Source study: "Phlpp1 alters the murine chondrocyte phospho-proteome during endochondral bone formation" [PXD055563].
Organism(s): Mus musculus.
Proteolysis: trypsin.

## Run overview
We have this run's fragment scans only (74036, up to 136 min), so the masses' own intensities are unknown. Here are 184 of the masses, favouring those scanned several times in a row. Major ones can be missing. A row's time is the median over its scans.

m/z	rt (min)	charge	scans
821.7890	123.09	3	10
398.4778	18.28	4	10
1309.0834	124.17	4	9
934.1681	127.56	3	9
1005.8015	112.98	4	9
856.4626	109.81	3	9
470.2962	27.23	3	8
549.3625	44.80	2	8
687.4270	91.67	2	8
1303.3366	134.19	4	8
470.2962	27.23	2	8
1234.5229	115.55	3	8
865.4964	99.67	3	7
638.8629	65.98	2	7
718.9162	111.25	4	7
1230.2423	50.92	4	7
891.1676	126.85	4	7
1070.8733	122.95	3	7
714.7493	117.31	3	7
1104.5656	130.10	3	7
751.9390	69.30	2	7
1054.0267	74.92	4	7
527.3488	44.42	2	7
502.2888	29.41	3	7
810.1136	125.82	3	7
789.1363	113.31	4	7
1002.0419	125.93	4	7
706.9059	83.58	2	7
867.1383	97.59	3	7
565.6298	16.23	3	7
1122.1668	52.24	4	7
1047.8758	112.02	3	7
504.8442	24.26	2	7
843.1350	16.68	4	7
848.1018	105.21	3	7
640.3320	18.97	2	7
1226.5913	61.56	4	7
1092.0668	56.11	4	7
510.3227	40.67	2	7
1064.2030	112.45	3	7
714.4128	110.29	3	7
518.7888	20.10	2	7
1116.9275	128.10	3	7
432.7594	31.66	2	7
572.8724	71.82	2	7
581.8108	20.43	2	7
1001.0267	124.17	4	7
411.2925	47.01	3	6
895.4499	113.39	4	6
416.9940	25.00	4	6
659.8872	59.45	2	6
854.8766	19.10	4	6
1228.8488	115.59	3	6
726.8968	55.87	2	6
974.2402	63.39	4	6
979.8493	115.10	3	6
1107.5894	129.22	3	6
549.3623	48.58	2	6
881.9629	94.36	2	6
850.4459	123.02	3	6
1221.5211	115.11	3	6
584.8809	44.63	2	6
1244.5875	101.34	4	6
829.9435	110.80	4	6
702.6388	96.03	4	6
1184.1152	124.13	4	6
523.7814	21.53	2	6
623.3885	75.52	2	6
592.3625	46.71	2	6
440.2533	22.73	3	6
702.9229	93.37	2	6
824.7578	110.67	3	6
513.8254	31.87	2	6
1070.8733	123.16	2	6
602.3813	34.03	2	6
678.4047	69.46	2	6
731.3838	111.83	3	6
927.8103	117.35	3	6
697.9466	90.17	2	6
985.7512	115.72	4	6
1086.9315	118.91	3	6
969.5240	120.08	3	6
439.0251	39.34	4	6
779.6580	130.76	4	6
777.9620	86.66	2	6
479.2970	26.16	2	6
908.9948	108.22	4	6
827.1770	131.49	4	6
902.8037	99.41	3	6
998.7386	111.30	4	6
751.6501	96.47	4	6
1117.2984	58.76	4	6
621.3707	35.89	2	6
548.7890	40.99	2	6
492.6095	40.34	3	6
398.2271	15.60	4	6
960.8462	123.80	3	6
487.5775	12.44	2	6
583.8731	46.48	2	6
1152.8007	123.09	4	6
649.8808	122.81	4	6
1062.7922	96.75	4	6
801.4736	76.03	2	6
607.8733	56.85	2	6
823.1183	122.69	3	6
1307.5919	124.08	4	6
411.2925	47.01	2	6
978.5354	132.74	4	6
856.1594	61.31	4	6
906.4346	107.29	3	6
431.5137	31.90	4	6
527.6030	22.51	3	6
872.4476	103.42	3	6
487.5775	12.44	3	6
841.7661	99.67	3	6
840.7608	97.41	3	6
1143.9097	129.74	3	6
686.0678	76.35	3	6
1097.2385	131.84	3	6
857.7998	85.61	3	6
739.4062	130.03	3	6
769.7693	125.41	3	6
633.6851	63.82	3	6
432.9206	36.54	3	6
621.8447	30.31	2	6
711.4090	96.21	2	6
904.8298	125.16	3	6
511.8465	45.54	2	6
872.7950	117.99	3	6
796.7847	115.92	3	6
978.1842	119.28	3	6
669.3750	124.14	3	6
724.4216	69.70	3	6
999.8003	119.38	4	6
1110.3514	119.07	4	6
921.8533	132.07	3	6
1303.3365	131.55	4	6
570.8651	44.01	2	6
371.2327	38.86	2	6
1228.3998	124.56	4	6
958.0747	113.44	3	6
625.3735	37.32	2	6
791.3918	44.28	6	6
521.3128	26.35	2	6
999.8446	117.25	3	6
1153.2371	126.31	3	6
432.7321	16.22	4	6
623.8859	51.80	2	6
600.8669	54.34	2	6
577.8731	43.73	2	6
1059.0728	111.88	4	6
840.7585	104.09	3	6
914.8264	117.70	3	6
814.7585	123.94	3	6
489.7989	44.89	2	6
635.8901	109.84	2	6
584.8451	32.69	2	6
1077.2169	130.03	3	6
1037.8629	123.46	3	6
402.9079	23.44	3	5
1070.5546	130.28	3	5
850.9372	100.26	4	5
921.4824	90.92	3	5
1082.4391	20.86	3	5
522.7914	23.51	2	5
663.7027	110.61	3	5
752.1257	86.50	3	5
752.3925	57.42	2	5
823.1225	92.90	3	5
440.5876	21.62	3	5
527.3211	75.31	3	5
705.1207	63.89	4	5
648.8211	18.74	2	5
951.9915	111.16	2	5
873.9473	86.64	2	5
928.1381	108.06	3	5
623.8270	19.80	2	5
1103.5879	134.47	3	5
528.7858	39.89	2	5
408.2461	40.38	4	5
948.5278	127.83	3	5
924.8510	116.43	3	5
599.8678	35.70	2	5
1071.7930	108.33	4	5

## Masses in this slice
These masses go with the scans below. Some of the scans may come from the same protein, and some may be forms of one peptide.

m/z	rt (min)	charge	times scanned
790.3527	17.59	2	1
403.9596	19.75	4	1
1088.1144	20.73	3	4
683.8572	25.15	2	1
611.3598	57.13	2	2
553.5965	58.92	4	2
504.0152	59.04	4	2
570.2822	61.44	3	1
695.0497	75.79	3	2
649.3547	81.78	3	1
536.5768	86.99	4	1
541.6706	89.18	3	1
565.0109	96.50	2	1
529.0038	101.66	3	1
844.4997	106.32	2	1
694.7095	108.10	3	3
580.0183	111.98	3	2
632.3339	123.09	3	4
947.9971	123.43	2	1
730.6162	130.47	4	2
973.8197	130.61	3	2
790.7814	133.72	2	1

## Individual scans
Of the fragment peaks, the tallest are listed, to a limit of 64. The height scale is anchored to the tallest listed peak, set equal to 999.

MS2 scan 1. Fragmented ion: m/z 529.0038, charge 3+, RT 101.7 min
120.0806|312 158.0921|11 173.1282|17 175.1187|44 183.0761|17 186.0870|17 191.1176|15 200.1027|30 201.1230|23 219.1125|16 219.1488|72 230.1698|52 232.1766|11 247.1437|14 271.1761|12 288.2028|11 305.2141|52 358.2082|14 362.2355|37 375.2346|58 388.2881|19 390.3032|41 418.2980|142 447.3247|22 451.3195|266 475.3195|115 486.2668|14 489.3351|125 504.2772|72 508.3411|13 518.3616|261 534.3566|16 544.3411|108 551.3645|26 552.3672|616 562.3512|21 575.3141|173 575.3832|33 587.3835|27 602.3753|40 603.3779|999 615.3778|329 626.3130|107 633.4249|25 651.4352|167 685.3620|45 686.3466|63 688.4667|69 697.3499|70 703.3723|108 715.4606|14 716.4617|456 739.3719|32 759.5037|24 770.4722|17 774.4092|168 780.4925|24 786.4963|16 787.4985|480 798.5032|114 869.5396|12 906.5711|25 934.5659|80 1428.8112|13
Peptide call: [TMTpro]-IANLAFVTK[TMTpro] (99%)
Source protein: Putative helicase MOV-10 (Mov10, P23249)
Marked peaks: 120.0806 is imm. F, 158.0921 is int(AN-CO), 173.1282 is int(VT-CO), 186.0870 is int(AN), 191.1176 is int(AF-CO), 201.1230 is int(VT), 219.1125 is int(AF), 219.1488 is int(FV-CO), 247.1437 is int(FV), 305.2141 is whole tag, 390.3032 is a1, 418.2980 is b1, 451.3195 is y1, 489.3351 is b2, 534.3566 is y2-H2O, 552.3672 is y2, 575.3832 is a3, 603.3779 is b3, 633.4249 is y3-H2O, 651.4352 is y3, 688.4667 is a4, 716.4617 is b4, 759.5037 is a5, 770.4722 is b5-NH3, 780.4925 is y4-H2O, 787.4985 is b5, 798.5032 is y4, 869.5396 is y5, 906.5711 is a6, 934.5659 is b6

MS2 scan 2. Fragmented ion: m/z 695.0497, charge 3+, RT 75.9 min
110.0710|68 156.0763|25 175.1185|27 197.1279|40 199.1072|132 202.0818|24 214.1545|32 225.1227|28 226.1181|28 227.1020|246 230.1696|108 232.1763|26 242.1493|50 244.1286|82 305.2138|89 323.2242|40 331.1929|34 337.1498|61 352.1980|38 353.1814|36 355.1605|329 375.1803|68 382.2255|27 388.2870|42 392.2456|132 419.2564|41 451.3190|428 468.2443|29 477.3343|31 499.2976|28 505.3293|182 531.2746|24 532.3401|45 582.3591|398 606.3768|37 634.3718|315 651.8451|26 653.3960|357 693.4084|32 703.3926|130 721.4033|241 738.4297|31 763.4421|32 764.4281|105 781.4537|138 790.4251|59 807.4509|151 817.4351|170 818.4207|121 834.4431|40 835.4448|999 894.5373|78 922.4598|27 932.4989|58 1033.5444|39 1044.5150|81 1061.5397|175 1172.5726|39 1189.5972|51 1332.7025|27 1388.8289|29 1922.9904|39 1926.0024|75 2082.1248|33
Peptide call: [TMTpro]-SLESNPEQLQAMK[TMTpro] (99%)
Source protein: Putative helicase MOV-10 (Mov10, P23249)
Marked peaks: 199.1072 is int(PE-CO), 202.0818 is int(SN), 214.1545 is int(QL-CO), 227.1020 is int(PE), 242.1493 is int(QL), 305.2138 is whole tag, 337.1498 is int(PEQ-H2O), 355.1605 is int(PEQ), 392.2456 is b1, 451.3190 is y1, 468.2443 is int(PEQL), 477.3343 is a2, 505.3293 is b2, 582.3591 is y2, 606.3768 is a3, 634.3718 is b3, 653.3960 is y3, 693.4084 is a4, 703.3926 is b4-H2O, 721.4033 is b4, 763.4421 is y4-H2O, 764.4281 is y4-NH3, 781.4537 is y4, 807.4509 is a5, 817.4351 is b5-H2O, 818.4207 is b5-NH3, 835.4448 is b5, 894.5373 is y5, 932.4989 is b6, 1033.5444 is a7, 1044.5150 is b7-NH3, 1061.5397 is b7, 1172.5726 is b8-NH3, 1189.5972 is b8

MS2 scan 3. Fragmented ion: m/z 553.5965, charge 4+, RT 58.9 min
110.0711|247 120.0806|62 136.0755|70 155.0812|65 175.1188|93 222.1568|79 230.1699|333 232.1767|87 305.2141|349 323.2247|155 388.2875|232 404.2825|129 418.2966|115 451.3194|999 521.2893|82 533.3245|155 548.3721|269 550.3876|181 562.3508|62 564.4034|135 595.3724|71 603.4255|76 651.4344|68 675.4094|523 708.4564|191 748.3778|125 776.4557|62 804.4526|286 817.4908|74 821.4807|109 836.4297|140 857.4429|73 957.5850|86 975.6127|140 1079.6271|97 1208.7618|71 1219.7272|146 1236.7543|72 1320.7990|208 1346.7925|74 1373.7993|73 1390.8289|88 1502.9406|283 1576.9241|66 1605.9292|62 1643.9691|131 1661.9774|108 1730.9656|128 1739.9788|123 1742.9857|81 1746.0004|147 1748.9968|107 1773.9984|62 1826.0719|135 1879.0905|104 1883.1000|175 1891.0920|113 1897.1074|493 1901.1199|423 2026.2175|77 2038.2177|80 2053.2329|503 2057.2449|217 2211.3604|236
Peptide call: [TMTpro]-RVDEK[TMTpro]PGLGTVK[TMTpro] (99%)
Source protein: Proline-rich coiled-coil 2B (Prrc2b, F8WHT3)
Marked peaks: 305.2141 is whole tag, 451.3194 is y1, 550.3876 is y2, 651.4344 is y3, 675.4094 is b3, 708.4564 is y4, 776.4557 is a4, 804.4526 is b4, 817.4908 is y10-H2O++, 975.6127 is y7, 1208.7618 is a5, 1219.7272 is b5-NH3, 1236.7543 is b5, 1373.7993 is b7-NH3, 1390.8289 is b7, 1643.9691 is b10-H2O, 1661.9774 is b10, 2211.3604 is precursor

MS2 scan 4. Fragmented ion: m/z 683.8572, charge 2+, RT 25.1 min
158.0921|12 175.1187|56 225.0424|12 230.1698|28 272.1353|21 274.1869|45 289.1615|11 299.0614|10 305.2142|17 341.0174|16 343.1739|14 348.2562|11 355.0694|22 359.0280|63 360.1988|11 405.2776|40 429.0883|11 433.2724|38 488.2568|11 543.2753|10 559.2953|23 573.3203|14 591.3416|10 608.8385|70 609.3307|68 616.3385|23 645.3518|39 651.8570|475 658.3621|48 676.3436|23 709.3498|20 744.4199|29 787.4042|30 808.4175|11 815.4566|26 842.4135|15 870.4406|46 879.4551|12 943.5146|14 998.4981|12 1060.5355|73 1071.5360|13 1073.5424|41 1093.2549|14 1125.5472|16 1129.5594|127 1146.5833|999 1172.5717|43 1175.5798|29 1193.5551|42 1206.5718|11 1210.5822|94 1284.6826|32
Peptide call: [TMTpro]-QM[Oxidation]EVAQANR (99%)
Source protein: Dynactin subunit 1 (Dctn1, O08788)
Marked peaks: 158.0921 is y1-NH3, 175.1187 is y1, 272.1353 is y2-NH3, 289.1615 is y2, 305.2142 is whole tag, 343.1739 is y3-NH3, 360.1988 is y3, 405.2776 is a1, 433.2724 is b1, 488.2568 is y4, 559.2953 is y5, 645.3518 is b3-CH4SO, 651.8570 is precursor-CH4SO++, 658.3621 is y6, 709.3498 is b3, 744.4199 is b4-CH4SO, 787.4042 is y7, 808.4175 is b4, 815.4566 is b5-CH4SO, 870.4406 is y8-CH4SO, 879.4551 is b5, 943.5146 is b6-CH4SO, 1060.5355 is b7-H2O

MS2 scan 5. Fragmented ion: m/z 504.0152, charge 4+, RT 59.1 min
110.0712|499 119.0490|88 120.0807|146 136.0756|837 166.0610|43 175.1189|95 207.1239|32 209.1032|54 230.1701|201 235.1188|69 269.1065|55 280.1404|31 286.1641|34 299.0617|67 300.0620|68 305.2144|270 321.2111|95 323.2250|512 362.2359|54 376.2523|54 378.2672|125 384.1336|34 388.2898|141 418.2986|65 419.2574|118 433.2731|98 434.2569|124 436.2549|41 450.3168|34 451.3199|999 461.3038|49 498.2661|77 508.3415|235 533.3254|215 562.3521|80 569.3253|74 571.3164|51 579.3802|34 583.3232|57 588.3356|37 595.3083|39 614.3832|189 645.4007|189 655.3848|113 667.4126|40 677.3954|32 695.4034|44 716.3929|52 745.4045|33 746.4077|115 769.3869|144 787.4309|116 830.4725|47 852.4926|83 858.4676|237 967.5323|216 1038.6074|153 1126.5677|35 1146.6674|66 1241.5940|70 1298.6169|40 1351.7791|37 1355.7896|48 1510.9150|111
Peptide call: [TMTpro]-YTFAAHMDGTYK[TMTpro] (99%)
Source protein: Transmembrane emp24 domain-containing protein 2 (Tmed2, Q9R0Q3)
Marked peaks: 110.0712 is imm. H, 120.0807 is imm. F, 136.0756 is imm. Y, 209.1032 is int(AH), 269.1065 is int(HM), 280.1404 is int(AAH), 305.2144 is whole tag, 384.1336 is int(HMD), 451.3199 is y1, 498.2661 is b6++, 569.3253 is b2, 614.3832 is y2, 716.3929 is b3, 787.4309 is b4, 830.4725 is a5, 858.4676 is b5, 1126.5677 is b7, 1241.5940 is b8, 1298.6169 is b9

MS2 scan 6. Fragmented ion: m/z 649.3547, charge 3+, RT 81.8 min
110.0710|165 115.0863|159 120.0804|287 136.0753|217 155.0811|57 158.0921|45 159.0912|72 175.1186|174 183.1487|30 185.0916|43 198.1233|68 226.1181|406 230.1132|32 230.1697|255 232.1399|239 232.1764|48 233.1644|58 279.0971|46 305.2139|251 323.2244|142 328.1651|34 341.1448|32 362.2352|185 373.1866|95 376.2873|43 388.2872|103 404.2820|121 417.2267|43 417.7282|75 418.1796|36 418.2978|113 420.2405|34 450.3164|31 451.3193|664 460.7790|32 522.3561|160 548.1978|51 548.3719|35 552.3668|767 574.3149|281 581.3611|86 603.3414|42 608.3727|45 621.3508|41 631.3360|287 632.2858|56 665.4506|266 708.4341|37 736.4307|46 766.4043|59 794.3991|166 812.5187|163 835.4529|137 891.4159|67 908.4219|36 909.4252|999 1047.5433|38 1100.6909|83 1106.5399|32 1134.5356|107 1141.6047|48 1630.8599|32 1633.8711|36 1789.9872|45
Peptide call: [TMTpro]-GPN[Deamidated]GYDPQFITK[TMTpro] (98%)
Source protein: Putative helicase MOV-10 (Mov10, P23249)
Marked peaks: 120.0804 is imm. F, 136.0753 is imm. Y, 198.1233 is int(PQ-CO), 226.1181 is int(PQ), 279.0971 is int(YD), 305.2139 is whole tag, 341.1448 is int(DPQ), 362.2352 is b1, 373.1866 is int(PQF), 451.3193 is y1, 548.1978 is int(PN[Deamidated]GYD), 552.3668 is y2, 574.3149 is b3, 603.3414 is a4, 631.3360 is b4, 665.4506 is y3, 766.4043 is a5, 794.3991 is b5, 812.5187 is y4, 891.4159 is b6-H2O, 909.4252 is b6, 1106.5399 is a8, 1134.5356 is b8

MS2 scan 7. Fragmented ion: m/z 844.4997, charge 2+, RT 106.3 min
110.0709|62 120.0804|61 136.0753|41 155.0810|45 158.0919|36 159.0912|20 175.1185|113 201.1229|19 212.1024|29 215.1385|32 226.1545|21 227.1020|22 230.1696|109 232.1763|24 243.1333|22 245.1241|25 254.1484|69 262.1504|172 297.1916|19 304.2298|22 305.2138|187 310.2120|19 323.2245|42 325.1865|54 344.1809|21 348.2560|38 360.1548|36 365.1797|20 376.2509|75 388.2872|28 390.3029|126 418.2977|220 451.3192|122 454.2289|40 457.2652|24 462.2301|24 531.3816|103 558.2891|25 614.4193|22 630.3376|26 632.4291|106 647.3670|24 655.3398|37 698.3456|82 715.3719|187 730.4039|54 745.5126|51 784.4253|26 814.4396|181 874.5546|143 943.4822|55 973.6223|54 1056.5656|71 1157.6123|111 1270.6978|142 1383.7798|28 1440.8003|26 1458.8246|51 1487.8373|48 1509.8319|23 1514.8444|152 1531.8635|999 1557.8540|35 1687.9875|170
Peptide call: [TMTpro]-LLTLEVPGVAESR (99%)
Source protein: Putative helicase MOV-10 (Mov10, P23249)
Marked peaks: 158.0919 is y1-NH3, 175.1185 is y1, 245.1241 is y2-NH3, 254.1484 is int(VPG), 262.1504 is y2, 305.2138 is whole tag, 325.1865 is int(PGVA), 344.1809 is int(TLE), 390.3029 is a1, 418.2977 is b1, 454.2289 is int(PGVAE), 457.2652 is int(LTLE), 462.2301 is y4, 531.3816 is b2, 614.4193 is b3-H2O, 632.4291 is b3, 698.3456 is y7-NH3, 715.3719 is y7, 745.5126 is b4, 814.4396 is y8, 874.5546 is b5, 943.4822 is y9, 973.6223 is b6, 1056.5656 is y10, 1157.6123 is y11, 1270.6978 is y12, 1687.9875 is precursor

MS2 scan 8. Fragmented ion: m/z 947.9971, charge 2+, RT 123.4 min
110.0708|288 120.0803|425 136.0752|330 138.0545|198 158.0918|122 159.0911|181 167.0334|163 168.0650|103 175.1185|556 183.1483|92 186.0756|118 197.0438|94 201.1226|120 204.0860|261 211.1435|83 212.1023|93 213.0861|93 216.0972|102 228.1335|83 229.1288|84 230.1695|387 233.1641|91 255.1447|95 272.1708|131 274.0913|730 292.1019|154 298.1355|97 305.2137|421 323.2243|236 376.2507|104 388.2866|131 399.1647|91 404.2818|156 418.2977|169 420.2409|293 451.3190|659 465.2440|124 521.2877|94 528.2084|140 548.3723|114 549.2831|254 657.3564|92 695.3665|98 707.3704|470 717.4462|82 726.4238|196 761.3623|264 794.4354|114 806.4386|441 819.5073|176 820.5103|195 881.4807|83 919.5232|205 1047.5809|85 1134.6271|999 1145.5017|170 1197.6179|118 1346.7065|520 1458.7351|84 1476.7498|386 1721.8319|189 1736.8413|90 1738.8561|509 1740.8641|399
Peptide call: [TMTpro]-DEPDWESLIFLAR (90%)
Source protein: GMP synthase [glutamine-hydrolyzing] (Gmps, Q3THK7)
Marked peaks: 120.0803 is imm. F, 158.0918 is y1-NH3, 159.0911 is imm. W, 175.1185 is y1, 229.1288 is y2-NH3, 305.2137 is whole tag, 399.1647 is int(PDW), 420.2409 is b1, 521.2877 is a2, 528.2084 is int(EPDW), 549.2831 is b2, 761.3623 is b4, 819.5073 is y7, 1134.6271 is y9, 1145.5017 is b7-H2O, 1346.7065 is y11, 1458.7351 is y12-NH3

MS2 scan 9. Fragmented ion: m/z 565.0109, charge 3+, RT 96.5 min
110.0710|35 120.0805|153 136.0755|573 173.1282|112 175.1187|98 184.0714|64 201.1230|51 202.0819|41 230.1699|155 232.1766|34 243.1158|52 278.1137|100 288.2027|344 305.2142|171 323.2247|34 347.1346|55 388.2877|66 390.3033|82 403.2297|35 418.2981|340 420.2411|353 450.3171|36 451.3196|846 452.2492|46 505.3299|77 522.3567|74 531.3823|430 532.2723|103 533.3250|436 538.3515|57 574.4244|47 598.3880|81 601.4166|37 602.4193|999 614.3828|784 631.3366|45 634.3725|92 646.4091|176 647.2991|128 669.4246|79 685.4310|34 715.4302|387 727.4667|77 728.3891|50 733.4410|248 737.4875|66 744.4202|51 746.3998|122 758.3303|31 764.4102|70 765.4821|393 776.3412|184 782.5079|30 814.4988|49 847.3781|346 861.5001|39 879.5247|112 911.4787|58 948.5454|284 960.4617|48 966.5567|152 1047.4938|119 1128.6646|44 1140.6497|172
Peptide call: [TMTpro]-LLAYNSLYK[TMTpro] (99%)
Source protein: Putative helicase MOV-10 (Mov10, P23249)
Marked peaks: 136.0755 is imm. Y, 173.1282 is int(SL-CO), 184.0714 is int(NS-H2O), 201.1230 is int(SL), 202.0819 is int(NS), 278.1137 is int(YN), 305.2142 is whole tag, 390.3033 is a1, 418.2981 is b1, 451.3196 is y1, 531.3823 is b2, 574.4244 is a3, 602.4193 is b3, 614.3828 is y2, 727.4667 is y3, 737.4875 is a4, 765.4821 is b4, 814.4988 is y4, 879.5247 is b5, 948.5454 is b6-H2O, 966.5567 is b6

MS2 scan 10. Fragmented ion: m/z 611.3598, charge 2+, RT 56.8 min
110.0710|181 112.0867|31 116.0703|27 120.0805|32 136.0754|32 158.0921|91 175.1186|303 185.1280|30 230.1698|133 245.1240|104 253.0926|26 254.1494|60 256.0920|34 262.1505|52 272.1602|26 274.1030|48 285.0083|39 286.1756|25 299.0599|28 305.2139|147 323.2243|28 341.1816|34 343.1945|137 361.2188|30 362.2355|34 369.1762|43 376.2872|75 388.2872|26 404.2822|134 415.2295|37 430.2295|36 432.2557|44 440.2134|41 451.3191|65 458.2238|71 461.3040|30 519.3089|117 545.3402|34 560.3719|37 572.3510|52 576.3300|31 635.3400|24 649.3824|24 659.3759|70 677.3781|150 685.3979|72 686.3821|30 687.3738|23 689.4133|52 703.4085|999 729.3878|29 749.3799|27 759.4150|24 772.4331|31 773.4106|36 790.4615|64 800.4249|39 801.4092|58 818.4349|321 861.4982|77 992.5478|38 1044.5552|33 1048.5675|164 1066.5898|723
Peptide call: [TMTpro]-VEGSLAVSR (99%)
Source protein: Probable protein phosphatase 1N (Ppm1n, Q8BGL1)
Marked peaks: 112.0867 is imm. R-NH3, 158.0921 is y1-NH3, 175.1186 is y1, 245.1240 is y2-NH3, 254.1494 is int(SLA-H2O), 256.0920 is int(EGS-H2O), 262.1505 is y2, 272.1602 is int(SLA), 274.1030 is int(EGS), 305.2139 is whole tag, 361.2188 is y3, 376.2872 is a1, 404.2822 is b1, 415.2295 is y4-NH3, 432.2557 is y4, 545.3402 is y5, 649.3824 is a4, 677.3781 is b4, 790.4615 is b5, 800.4249 is y8-H2O, 801.4092 is y8-NH3, 818.4349 is y8, 861.4982 is b6

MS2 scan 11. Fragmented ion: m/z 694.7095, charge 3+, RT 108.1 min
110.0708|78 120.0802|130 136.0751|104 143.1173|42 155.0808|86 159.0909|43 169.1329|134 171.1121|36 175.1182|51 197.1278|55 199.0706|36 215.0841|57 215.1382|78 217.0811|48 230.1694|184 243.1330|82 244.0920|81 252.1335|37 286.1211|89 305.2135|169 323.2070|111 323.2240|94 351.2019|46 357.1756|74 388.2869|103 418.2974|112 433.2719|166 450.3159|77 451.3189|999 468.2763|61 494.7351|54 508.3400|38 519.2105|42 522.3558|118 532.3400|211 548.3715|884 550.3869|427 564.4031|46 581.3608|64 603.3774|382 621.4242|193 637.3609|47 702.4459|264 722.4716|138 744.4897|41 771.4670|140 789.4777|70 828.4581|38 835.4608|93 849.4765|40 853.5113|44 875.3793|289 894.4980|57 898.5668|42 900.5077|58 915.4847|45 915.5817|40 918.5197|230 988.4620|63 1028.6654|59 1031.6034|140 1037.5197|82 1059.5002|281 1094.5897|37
Peptide call: LEEM[Oxidation]INELAVAMTAVK[TMTpro] (99%)
Source protein: Transmembrane emp24 domain-containing protein 2 (Tmed2, Q9R0Q3)
Marked peaks: 215.1382 is a2, 243.1330 is b2, 305.2135 is whole tag, 357.1756 is int(INE), 451.3189 is y1, 519.2105 is b4, 550.3869 is y2, 621.4242 is y3, 722.4716 is y4, 853.5113 is y5, 875.3793 is b7, 988.4620 is b8, 1059.5002 is b9

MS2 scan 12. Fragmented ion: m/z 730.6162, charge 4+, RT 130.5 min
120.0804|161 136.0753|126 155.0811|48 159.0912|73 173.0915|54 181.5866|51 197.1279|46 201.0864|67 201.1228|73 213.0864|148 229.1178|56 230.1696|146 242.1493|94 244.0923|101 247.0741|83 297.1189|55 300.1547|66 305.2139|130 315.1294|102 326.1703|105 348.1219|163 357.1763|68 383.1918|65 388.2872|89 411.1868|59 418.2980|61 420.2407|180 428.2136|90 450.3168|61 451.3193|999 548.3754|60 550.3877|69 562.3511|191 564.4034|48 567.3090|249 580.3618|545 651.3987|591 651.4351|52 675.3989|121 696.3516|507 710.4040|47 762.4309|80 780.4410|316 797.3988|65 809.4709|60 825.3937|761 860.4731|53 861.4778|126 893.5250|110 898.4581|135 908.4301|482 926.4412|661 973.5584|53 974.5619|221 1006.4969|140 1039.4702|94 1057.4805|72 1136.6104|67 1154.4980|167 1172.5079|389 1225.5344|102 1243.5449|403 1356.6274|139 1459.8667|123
Peptide call: [TMTpro]-DFEETMDALQADIDQLEAEK[TMTpro] (99%)
Source protein: Dynactin subunit 1 (Dctn1, O08788)
Marked peaks: 120.0804 is imm. F, 173.0915 is int(EA-CO), 201.0864 is int(EA), 201.1228 is int(DI-CO), 229.1178 is int(DI), 242.1493 is int(LQ), 244.0923 is int(DQ), 247.0741 is int(MD), 300.1547 is int(DAL), 305.2139 is whole tag, 315.1294 is int(QAD), 348.1219 is int(TMD), 357.1763 is int(IDQ), 420.2407 is b1, 428.2136 is int(DALQ), 451.3193 is y1, 562.3511 is y2-H2O, 567.3090 is b2, 580.3618 is y2, 651.3987 is y3, 696.3516 is b3, 762.4309 is y4-H2O, 780.4410 is y4, 797.3988 is a4, 825.3937 is b4, 893.5250 is y5, 908.4301 is b5-H2O, 926.4412 is b5, 1039.4702 is b6-H2O, 1057.4805 is b6, 1136.6104 is y7, 1154.4980 is b7-H2O, 1172.5079 is b7, 1225.5344 is b8-H2O, 1243.5449 is b8, 1356.6274 is b9
Another precursor seems to contribute: [TMTpro]-LQEWLPDLLETVK[TMTpro] (3+), giving 550.3877 is y2, 651.4351 is y3, 675.3989 is b3, 861.4778 is b4, 974.5619 is b5

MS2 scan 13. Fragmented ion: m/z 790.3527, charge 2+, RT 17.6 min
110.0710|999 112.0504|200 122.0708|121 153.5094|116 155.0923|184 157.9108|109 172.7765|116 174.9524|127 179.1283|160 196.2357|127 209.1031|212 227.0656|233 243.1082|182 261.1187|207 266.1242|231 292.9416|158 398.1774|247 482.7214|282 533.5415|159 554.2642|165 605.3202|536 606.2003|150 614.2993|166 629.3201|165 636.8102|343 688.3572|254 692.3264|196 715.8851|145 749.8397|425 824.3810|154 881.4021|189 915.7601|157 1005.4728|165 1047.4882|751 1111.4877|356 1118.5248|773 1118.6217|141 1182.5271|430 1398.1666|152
Peptide call: [TMTpro]-GQDM[Oxidation]ETEAHQN (99%)
Source protein: Transmembrane emp24 domain-containing protein 2 (Tmed2, Q9R0Q3)
Marked peaks: 110.0710 is imm. H, 243.1082 is y2-H2O, 261.1187 is y2, 398.1774 is y3, 605.3202 is b3, 688.3572 is b4-CH4SO, 881.4021 is b5, 1047.4882 is b7-CH4SO, 1111.4877 is b7, 1118.5248 is b8-CH4SO, 1182.5271 is b8

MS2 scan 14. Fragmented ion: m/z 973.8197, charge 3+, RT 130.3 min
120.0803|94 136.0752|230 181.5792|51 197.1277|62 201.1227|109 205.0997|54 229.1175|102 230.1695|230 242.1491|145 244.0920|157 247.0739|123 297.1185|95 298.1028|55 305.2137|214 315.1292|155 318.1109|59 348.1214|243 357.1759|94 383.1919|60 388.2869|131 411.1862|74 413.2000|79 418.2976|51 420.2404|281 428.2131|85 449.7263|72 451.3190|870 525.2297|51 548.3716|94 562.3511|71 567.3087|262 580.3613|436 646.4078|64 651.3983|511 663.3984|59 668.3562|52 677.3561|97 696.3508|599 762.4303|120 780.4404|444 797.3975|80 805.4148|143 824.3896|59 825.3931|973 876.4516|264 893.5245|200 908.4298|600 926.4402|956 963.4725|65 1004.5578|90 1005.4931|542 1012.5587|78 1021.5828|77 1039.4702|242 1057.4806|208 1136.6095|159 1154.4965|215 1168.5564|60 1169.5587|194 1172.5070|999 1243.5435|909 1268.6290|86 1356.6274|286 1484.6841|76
The same neutral mass as scan 12, at another charge and at about the same time. Shared peaks include scan 12's b8, b9, y1, y2, y3, y4, y5 and y7.
Peptide call: [TMTpro]-DFEETMDALQADIDQLEAEK[TMTpro] (99%)
Source protein: Dynactin subunit 1 (Dctn1, O08788)
Marked peaks: 120.0803 is imm. F, 201.1227 is int(DI-CO), 229.1175 is int(DI), 242.1491 is int(LQ), 244.0920 is int(DQ), 247.0739 is int(MD), 305.2137 is whole tag, 315.1292 is int(QAD), 318.1109 is int(MDA), 348.1214 is int(TMD), 357.1759 is int(IDQ), 420.2404 is b1, 428.2131 is int(DALQ), 451.3190 is y1, 562.3511 is y2-H2O, 567.3087 is b2, 580.3613 is y2, 651.3983 is y3, 668.3562 is a3, 696.3508 is b3, 762.4303 is y4-H2O, 780.4404 is y4, 797.3975 is a4, 825.3931 is b4, 893.5245 is y5, 908.4298 is b5-H2O, 926.4402 is b5, 1004.5578 is y6-NH3, 1021.5828 is y6, 1039.4702 is b6-H2O, 1057.4806 is b6, 1136.6095 is y7, 1154.4965 is b7-H2O, 1168.5564 is y18-NH3++, 1172.5070 is b7, 1243.5435 is b8, 1356.6274 is b9, 1484.6841 is b10
Another precursor seems to contribute: [TMTpro]-WGEAGAEYVVESTGVFTTM[Oxidation]EK[TMTpro] (3+), giving 677.3561 is b3, 805.4148 is b5, 876.4516 is b6, 1005.4931 is b7

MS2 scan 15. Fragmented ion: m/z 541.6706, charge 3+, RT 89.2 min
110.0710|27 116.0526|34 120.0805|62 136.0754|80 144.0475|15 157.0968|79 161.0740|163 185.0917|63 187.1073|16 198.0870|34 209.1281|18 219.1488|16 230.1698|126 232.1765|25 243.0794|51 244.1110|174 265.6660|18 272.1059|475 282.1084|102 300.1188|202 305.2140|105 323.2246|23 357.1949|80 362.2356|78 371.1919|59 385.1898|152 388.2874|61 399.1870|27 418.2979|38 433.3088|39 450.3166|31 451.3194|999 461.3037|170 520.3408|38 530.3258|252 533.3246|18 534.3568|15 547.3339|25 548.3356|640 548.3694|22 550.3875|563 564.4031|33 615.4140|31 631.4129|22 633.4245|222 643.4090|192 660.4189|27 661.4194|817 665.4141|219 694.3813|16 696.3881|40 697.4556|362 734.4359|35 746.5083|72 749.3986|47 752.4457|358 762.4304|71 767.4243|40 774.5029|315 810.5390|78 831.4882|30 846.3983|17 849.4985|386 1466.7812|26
Peptide call: [TMTpro]-GVSLLPSDVK[TMTpro] (99%)
Source protein: Putative helicase MOV-10 (Mov10, P23249)
Marked peaks: 157.0968 is int(PS-CO), 185.0917 is int(PS), 187.1073 is int(VS), 282.1084 is int(PSD-H2O), 300.1188 is int(PSD), 305.2140 is whole tag, 362.2356 is b1, 399.1870 is int(PSDV), 433.3088 is a2, 451.3194 is y1, 461.3037 is b2, 520.3408 is a3, 530.3258 is b3-H2O, 548.3356 is b3, 550.3875 is y2, 633.4245 is a4, 643.4090 is b4-H2O, 661.4194 is b4, 665.4141 is y3, 734.4359 is y4-H2O, 746.5083 is a5, 752.4457 is y4, 774.5029 is b5, 831.4882 is y5-H2O, 849.4985 is y5

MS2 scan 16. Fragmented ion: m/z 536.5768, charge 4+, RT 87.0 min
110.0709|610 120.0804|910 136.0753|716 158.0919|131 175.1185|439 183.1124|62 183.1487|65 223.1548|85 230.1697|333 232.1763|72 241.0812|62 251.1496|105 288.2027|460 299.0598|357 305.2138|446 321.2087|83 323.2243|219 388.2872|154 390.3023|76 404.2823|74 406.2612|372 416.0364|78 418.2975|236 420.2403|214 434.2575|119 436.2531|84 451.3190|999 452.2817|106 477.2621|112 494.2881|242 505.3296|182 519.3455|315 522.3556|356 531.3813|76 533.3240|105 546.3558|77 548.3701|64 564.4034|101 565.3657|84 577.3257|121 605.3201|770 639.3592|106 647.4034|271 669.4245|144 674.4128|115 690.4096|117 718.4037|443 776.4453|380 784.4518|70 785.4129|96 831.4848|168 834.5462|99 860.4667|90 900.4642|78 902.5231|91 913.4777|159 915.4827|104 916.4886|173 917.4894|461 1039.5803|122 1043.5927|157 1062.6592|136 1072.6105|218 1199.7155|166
Peptide call: [TMTpro]-DGQLLIHLDLNRK[TMTpro] (99%)
Source protein: Putative helicase MOV-10 (Mov10, P23249)
Marked peaks: 110.0709 is imm. H, 305.2138 is whole tag, 420.2403 is b1, 451.3190 is y1, 477.2621 is b2, 577.3257 is a3, 605.3201 is b3, 690.4096 is a4, 718.4037 is b4, 831.4848 is b5, 834.5462 is y4, 1062.6592 is y6, 1199.7155 is y7

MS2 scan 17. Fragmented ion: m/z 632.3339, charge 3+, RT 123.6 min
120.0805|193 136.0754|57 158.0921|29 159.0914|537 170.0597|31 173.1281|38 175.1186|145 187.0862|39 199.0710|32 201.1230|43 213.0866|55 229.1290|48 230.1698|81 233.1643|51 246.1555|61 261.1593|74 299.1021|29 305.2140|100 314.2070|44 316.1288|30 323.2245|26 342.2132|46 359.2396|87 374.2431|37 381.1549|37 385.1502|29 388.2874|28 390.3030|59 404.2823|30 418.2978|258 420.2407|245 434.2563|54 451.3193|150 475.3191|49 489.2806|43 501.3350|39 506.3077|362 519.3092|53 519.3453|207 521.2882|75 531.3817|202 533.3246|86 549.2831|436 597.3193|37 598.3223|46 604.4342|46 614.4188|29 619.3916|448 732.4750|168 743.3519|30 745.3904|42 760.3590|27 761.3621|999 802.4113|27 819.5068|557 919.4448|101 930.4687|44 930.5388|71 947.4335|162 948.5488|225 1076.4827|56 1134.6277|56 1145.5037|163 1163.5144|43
Same neutral mass as scan 8, in a different charge state and at about the same time. The peaks in common include that scan's b1, b2, b4, y1, y7 and y9.
Peptide call: [TMTpro]-DEPDWESLIFLAR (99%)
Source protein: GMP synthase [glutamine-hydrolyzing] (Gmps, Q3THK7)
Marked peaks: 120.0805 is imm. F, 158.0921 is y1-NH3, 159.0914 is imm. W, 173.1281 is int(SL-CO), 175.1186 is y1, 201.1230 is int(SL), 213.0866 is int(PD), 229.1290 is y2-NH3, 233.1643 is int(IF-CO), 246.1555 is y2, 261.1593 is int(IF), 305.2140 is whole tag, 314.2070 is int(SLI), 316.1288 is int(WE), 342.2132 is y3-NH3, 359.2396 is y3, 374.2431 is int(LIF), 420.2407 is b1, 489.2806 is y4-NH3, 506.3077 is y4, 521.2882 is a2, 549.2831 is b2, 619.3916 is y5, 732.4750 is y6, 743.3519 is b4-H2O, 761.3621 is b4, 819.5068 is y7, 919.4448 is a5, 930.5388 is y8-H2O, 947.4335 is b5, 948.5488 is y8, 1076.4827 is b6, 1134.6277 is y9, 1145.5037 is b7-H2O, 1163.5144 is b7

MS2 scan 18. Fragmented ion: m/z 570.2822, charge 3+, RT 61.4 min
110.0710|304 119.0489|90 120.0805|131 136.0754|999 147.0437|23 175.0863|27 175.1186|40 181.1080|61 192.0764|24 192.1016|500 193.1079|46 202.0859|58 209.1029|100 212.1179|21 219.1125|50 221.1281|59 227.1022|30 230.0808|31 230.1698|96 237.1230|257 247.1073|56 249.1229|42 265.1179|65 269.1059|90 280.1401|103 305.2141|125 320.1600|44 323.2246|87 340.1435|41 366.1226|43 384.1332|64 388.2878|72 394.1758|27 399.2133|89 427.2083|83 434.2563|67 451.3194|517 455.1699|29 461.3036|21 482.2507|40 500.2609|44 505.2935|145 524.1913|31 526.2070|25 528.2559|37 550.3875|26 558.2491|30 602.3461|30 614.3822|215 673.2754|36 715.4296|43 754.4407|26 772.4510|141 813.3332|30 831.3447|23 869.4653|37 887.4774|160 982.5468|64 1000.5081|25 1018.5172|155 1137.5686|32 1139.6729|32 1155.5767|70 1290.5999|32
Compared with scan 5, this peptide measures about 304.21 Da lighter. The peaks in common include that scan's y1 and y2. Shifted by that mass: that scan's b2 to 265.1179.
Peptide call: YTFAAHMDGTYK[TMTpro] (99%)
Source protein: Transmembrane emp24 domain-containing protein 2 (Tmed2, Q9R0Q3)
Marked peaks: 110.0710 is imm. H, 120.0805 is imm. F, 136.0754 is imm. Y, 181.1080 is int(AH-CO), 209.1029 is int(AH), 219.1125 is int(FA), 221.1281 is int(TF-CO), 237.1230 is a2, 247.1073 is b2-H2O, 249.1229 is int(TF), 265.1179 is b2, 269.1059 is int(HM), 280.1401 is int(AAH), 305.2141 is whole tag, 320.1600 is int(TFA), 340.1435 is int(AHM), 384.1332 is int(HMD), 394.1758 is b3-H2O, 427.2083 is int(FAAH), 451.3194 is y1, 455.1699 is int(AHMD), 614.3822 is y2, 715.4296 is y3, 754.4407 is y4-H2O, 772.4510 is y4, 869.4653 is y5-H2O, 887.4774 is y5, 1000.5081 is y6-H2O, 1018.5172 is y6, 1137.5686 is y7-H2O, 1155.5767 is y7

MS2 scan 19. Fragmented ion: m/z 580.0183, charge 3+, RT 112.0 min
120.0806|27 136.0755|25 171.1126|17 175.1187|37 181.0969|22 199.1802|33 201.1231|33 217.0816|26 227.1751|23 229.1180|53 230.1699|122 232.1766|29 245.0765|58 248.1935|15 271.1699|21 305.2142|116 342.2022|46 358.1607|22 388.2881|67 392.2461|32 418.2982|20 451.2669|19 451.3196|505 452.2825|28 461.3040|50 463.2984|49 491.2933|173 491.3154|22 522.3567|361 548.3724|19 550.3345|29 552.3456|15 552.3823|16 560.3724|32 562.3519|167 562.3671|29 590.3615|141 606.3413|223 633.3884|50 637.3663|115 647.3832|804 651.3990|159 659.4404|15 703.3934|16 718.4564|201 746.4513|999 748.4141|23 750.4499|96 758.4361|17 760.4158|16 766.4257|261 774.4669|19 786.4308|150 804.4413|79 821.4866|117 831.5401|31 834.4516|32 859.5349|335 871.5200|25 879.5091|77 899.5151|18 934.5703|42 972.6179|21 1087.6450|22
Peptide call: [TMTpro]-WVGVILDEAK[TMTpro] (99%)
Source protein: Dynactin subunit 1 (Dctn1, O08788)
Marked peaks: 199.1802 is int(IL-CO), 201.1231 is int(LD-CO), 217.0816 is int(DE-CO), 227.1751 is int(IL), 229.1180 is int(LD), 245.0765 is int(DE), 305.2142 is whole tag, 342.2022 is int(ILD), 358.1607 is int(LDE), 451.3196 is y1, 463.2984 is a1, 491.2933 is b1, 522.3567 is y2, 562.3671 is a2, 590.3615 is b2, 633.3884 is y3-H2O, 647.3832 is b3, 651.3990 is y3, 718.4564 is a4, 746.4513 is b4, 748.4141 is y4-H2O, 766.4257 is y4, 831.5401 is a5, 859.5349 is b5, 879.5091 is y5, 972.6179 is b6, 1087.6450 is b7

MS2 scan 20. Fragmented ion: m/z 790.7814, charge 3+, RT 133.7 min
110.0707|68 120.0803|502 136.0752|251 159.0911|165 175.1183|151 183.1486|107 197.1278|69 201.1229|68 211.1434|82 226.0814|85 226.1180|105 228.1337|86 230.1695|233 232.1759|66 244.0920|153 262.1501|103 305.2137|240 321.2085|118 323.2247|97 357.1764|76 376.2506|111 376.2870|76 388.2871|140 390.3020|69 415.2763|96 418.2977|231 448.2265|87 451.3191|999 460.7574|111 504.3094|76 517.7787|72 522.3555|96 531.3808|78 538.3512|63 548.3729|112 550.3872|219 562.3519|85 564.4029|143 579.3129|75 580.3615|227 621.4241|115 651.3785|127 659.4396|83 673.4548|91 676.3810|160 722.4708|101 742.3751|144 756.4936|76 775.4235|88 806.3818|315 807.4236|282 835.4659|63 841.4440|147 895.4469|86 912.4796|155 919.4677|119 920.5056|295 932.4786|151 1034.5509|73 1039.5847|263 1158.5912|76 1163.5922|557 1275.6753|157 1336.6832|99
Compared with scan 11, this peptide measures about 288.22 Da heavier. The peaks in common include scan 11's y1, y2, y3 and y4. Shifted by that mass: that scan's b4 to 807.4236, b7 to 1163.5922.
Peptide call: [TMTpro]-LEEMINELAVAMTAVK[TMTpro] (99%)
Source protein: Transmembrane emp24 domain-containing protein 2 (Tmed2, Q9R0Q3)
Marked peaks: 305.2137 is whole tag, 357.1764 is int(INE), 390.3020 is a1, 418.2977 is b1, 451.3191 is y1, 550.3872 is y2, 621.4241 is y3, 676.3810 is b3, 722.4708 is y4, 807.4236 is b4, 920.5056 is b5, 1034.5509 is b6, 1163.5922 is b7

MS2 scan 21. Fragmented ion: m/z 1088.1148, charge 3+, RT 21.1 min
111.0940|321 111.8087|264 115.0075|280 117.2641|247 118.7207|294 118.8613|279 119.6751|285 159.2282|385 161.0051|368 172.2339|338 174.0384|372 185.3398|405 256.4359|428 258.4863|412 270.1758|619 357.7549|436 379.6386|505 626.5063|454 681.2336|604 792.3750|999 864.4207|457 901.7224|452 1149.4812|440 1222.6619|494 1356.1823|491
Peptide call: unknown

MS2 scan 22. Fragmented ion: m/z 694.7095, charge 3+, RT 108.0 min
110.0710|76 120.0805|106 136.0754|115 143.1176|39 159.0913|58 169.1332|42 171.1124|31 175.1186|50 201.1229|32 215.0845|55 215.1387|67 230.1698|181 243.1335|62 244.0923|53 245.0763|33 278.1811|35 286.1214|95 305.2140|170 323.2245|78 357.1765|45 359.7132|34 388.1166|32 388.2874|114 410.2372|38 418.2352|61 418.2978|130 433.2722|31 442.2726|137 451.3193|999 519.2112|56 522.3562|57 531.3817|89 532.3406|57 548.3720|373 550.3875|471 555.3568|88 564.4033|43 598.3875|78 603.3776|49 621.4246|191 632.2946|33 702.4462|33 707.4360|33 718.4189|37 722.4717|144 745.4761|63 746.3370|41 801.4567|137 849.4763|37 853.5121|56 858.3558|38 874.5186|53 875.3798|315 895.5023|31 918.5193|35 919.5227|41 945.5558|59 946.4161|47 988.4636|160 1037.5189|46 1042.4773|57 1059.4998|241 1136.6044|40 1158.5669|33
Same precursor as scan 11 and at about the same time. Shared peaks include scan 11's b7, b8, b9, y1, y2, y3, y4 and y5.
Peptide call: LEEM[Oxidation]INELAVAMTAVK[TMTpro] (99%)
Source protein: Transmembrane emp24 domain-containing protein 2 (Tmed2, Q9R0Q3)
Marked peaks: 143.1176 is int(AV-CO), 171.1124 is int(AV), 215.1387 is a2, 243.1335 is b2, 244.0923 is int(NE), 305.2140 is whole tag, 357.1765 is int(INE), 451.3193 is y1, 519.2112 is b4, 550.3875 is y2, 621.4246 is y3, 632.2946 is b5, 722.4717 is y4, 746.3370 is b6, 853.5121 is y5, 858.3558 is b7-NH3, 875.3798 is b7, 988.4636 is b8, 1042.4773 is b9-NH3, 1059.4998 is b9, 1158.5669 is b10

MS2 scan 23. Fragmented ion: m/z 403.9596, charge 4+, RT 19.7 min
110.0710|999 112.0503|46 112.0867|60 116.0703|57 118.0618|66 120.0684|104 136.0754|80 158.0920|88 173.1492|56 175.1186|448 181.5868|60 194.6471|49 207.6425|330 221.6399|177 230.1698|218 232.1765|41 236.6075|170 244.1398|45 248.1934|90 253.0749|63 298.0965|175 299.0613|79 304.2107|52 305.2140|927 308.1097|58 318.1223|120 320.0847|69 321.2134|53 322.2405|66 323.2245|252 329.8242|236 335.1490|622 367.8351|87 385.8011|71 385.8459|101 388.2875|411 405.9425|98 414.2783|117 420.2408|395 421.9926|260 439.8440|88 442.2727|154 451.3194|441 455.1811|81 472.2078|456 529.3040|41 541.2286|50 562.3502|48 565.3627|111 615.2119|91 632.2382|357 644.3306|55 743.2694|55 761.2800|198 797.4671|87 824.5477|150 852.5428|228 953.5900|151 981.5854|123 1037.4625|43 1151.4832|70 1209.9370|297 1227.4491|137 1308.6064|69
Peptide call: [TMTpro]-DK[TMTpro]EC[Carbamidomethyl]HC[Carbamidomethyl]R (99%)
Source protein: Extracellular sulfatase Sulf-1 (Sulf1, Q8K007)
Marked peaks: 110.0710 is imm. H, 112.0867 is imm. R-NH3, 158.0920 is y1-NH3, 175.1186 is y1, 236.6075 is y3++, 298.0965 is int(C[Carbamidomethyl]H), 305.2140 is whole tag, 308.1097 is y4-NH3++, 318.1223 is y2-NH3, 335.1490 is y2, 420.2408 is b1, 455.1811 is y3-NH3, 472.2078 is y3, 562.3502 is int(K[TMTpro]E), 615.2119 is y4-NH3, 632.2382 is y4, 743.2694 is y5-H2O, 761.2800 is y5, 824.5477 is a2, 852.5428 is b2, 953.5900 is a3, 981.5854 is b3

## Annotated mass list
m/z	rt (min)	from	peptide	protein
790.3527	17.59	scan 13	[TMTpro]-GQDM[Oxidation]ETEAHQN	Tmed2
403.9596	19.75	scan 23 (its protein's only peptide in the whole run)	[TMTpro]-DK[TMTpro]EC[Carbamidomethyl]HC[Carbamidomethyl]R	Sulf1 (rests on one peptide)
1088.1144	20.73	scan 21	unknown	-
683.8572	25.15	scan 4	[TMTpro]-QM[Oxidation]EVAQANR	Dctn1
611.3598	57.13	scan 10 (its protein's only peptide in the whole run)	[TMTpro]-VEGSLAVSR	Ppm1n (rests on one peptide)
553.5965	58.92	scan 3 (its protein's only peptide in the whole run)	[TMTpro]-RVDEK[TMTpro]PGLGTVK[TMTpro]	Prrc2b (rests on one peptide)
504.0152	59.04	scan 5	[TMTpro]-YTFAAHMDGTYK[TMTpro]	Tmed2
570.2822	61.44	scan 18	YTFAAHMDGTYK[TMTpro]	Tmed2
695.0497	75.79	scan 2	[TMTpro]-SLESNPEQLQAMK[TMTpro]	Mov10
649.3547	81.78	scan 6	[TMTpro]-GPN[Deamidated]GYDPQFITK[TMTpro]	Mov10
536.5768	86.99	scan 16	[TMTpro]-DGQLLIHLDLNRK[TMTpro]	Mov10
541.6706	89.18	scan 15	[TMTpro]-GVSLLPSDVK[TMTpro]	Mov10
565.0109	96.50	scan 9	[TMTpro]-LLAYNSLYK[TMTpro]	Mov10
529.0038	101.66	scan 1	[TMTpro]-IANLAFVTK[TMTpro]	Mov10
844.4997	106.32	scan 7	[TMTpro]-LLTLEVPGVAESR	Mov10
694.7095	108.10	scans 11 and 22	LEEM[Oxidation]INELAVAMTAVK[TMTpro]	Tmed2
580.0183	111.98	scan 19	[TMTpro]-WVGVILDEAK[TMTpro]	Dctn1
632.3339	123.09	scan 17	[TMTpro]-DEPDWESLIFLAR	Gmps
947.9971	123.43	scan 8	[TMTpro]-DEPDWESLIFLAR	Gmps
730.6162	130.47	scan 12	[TMTpro]-DFEETMDALQADIDQLEAEK[TMTpro]	Dctn1
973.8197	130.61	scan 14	[TMTpro]-DFEETMDALQADIDQLEAEK[TMTpro]	Dctn1
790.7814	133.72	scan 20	[TMTpro]-LEEMINELAVAMTAVK[TMTpro]	Tmed2

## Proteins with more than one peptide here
- Scans 1, 2, 6, 7, 9, 15 and 16: 7 peptides of Putative helicase MOV-10 (Mov10, P23249). These scans cover residues 63-71, 136-148, 377-389, 481-490, 497-509, 707-715 and 717-728 of its 1004 residues.
- Scans 4, 12, 14 and 19: 3 peptides of Dynactin subunit 1 (Dctn1, O08788). These scans cover residues 57-66, 575-583 and 1011-1030 of its 1281 residues.
- Scans 5, 11, 13, 18, 20 and 22: 3 peptides of Transmembrane emp24 domain-containing protein 2 (Tmed2, Q9R0Q3). These scans cover residues 80-91, 118-128 and 130-145 of its 201 residues.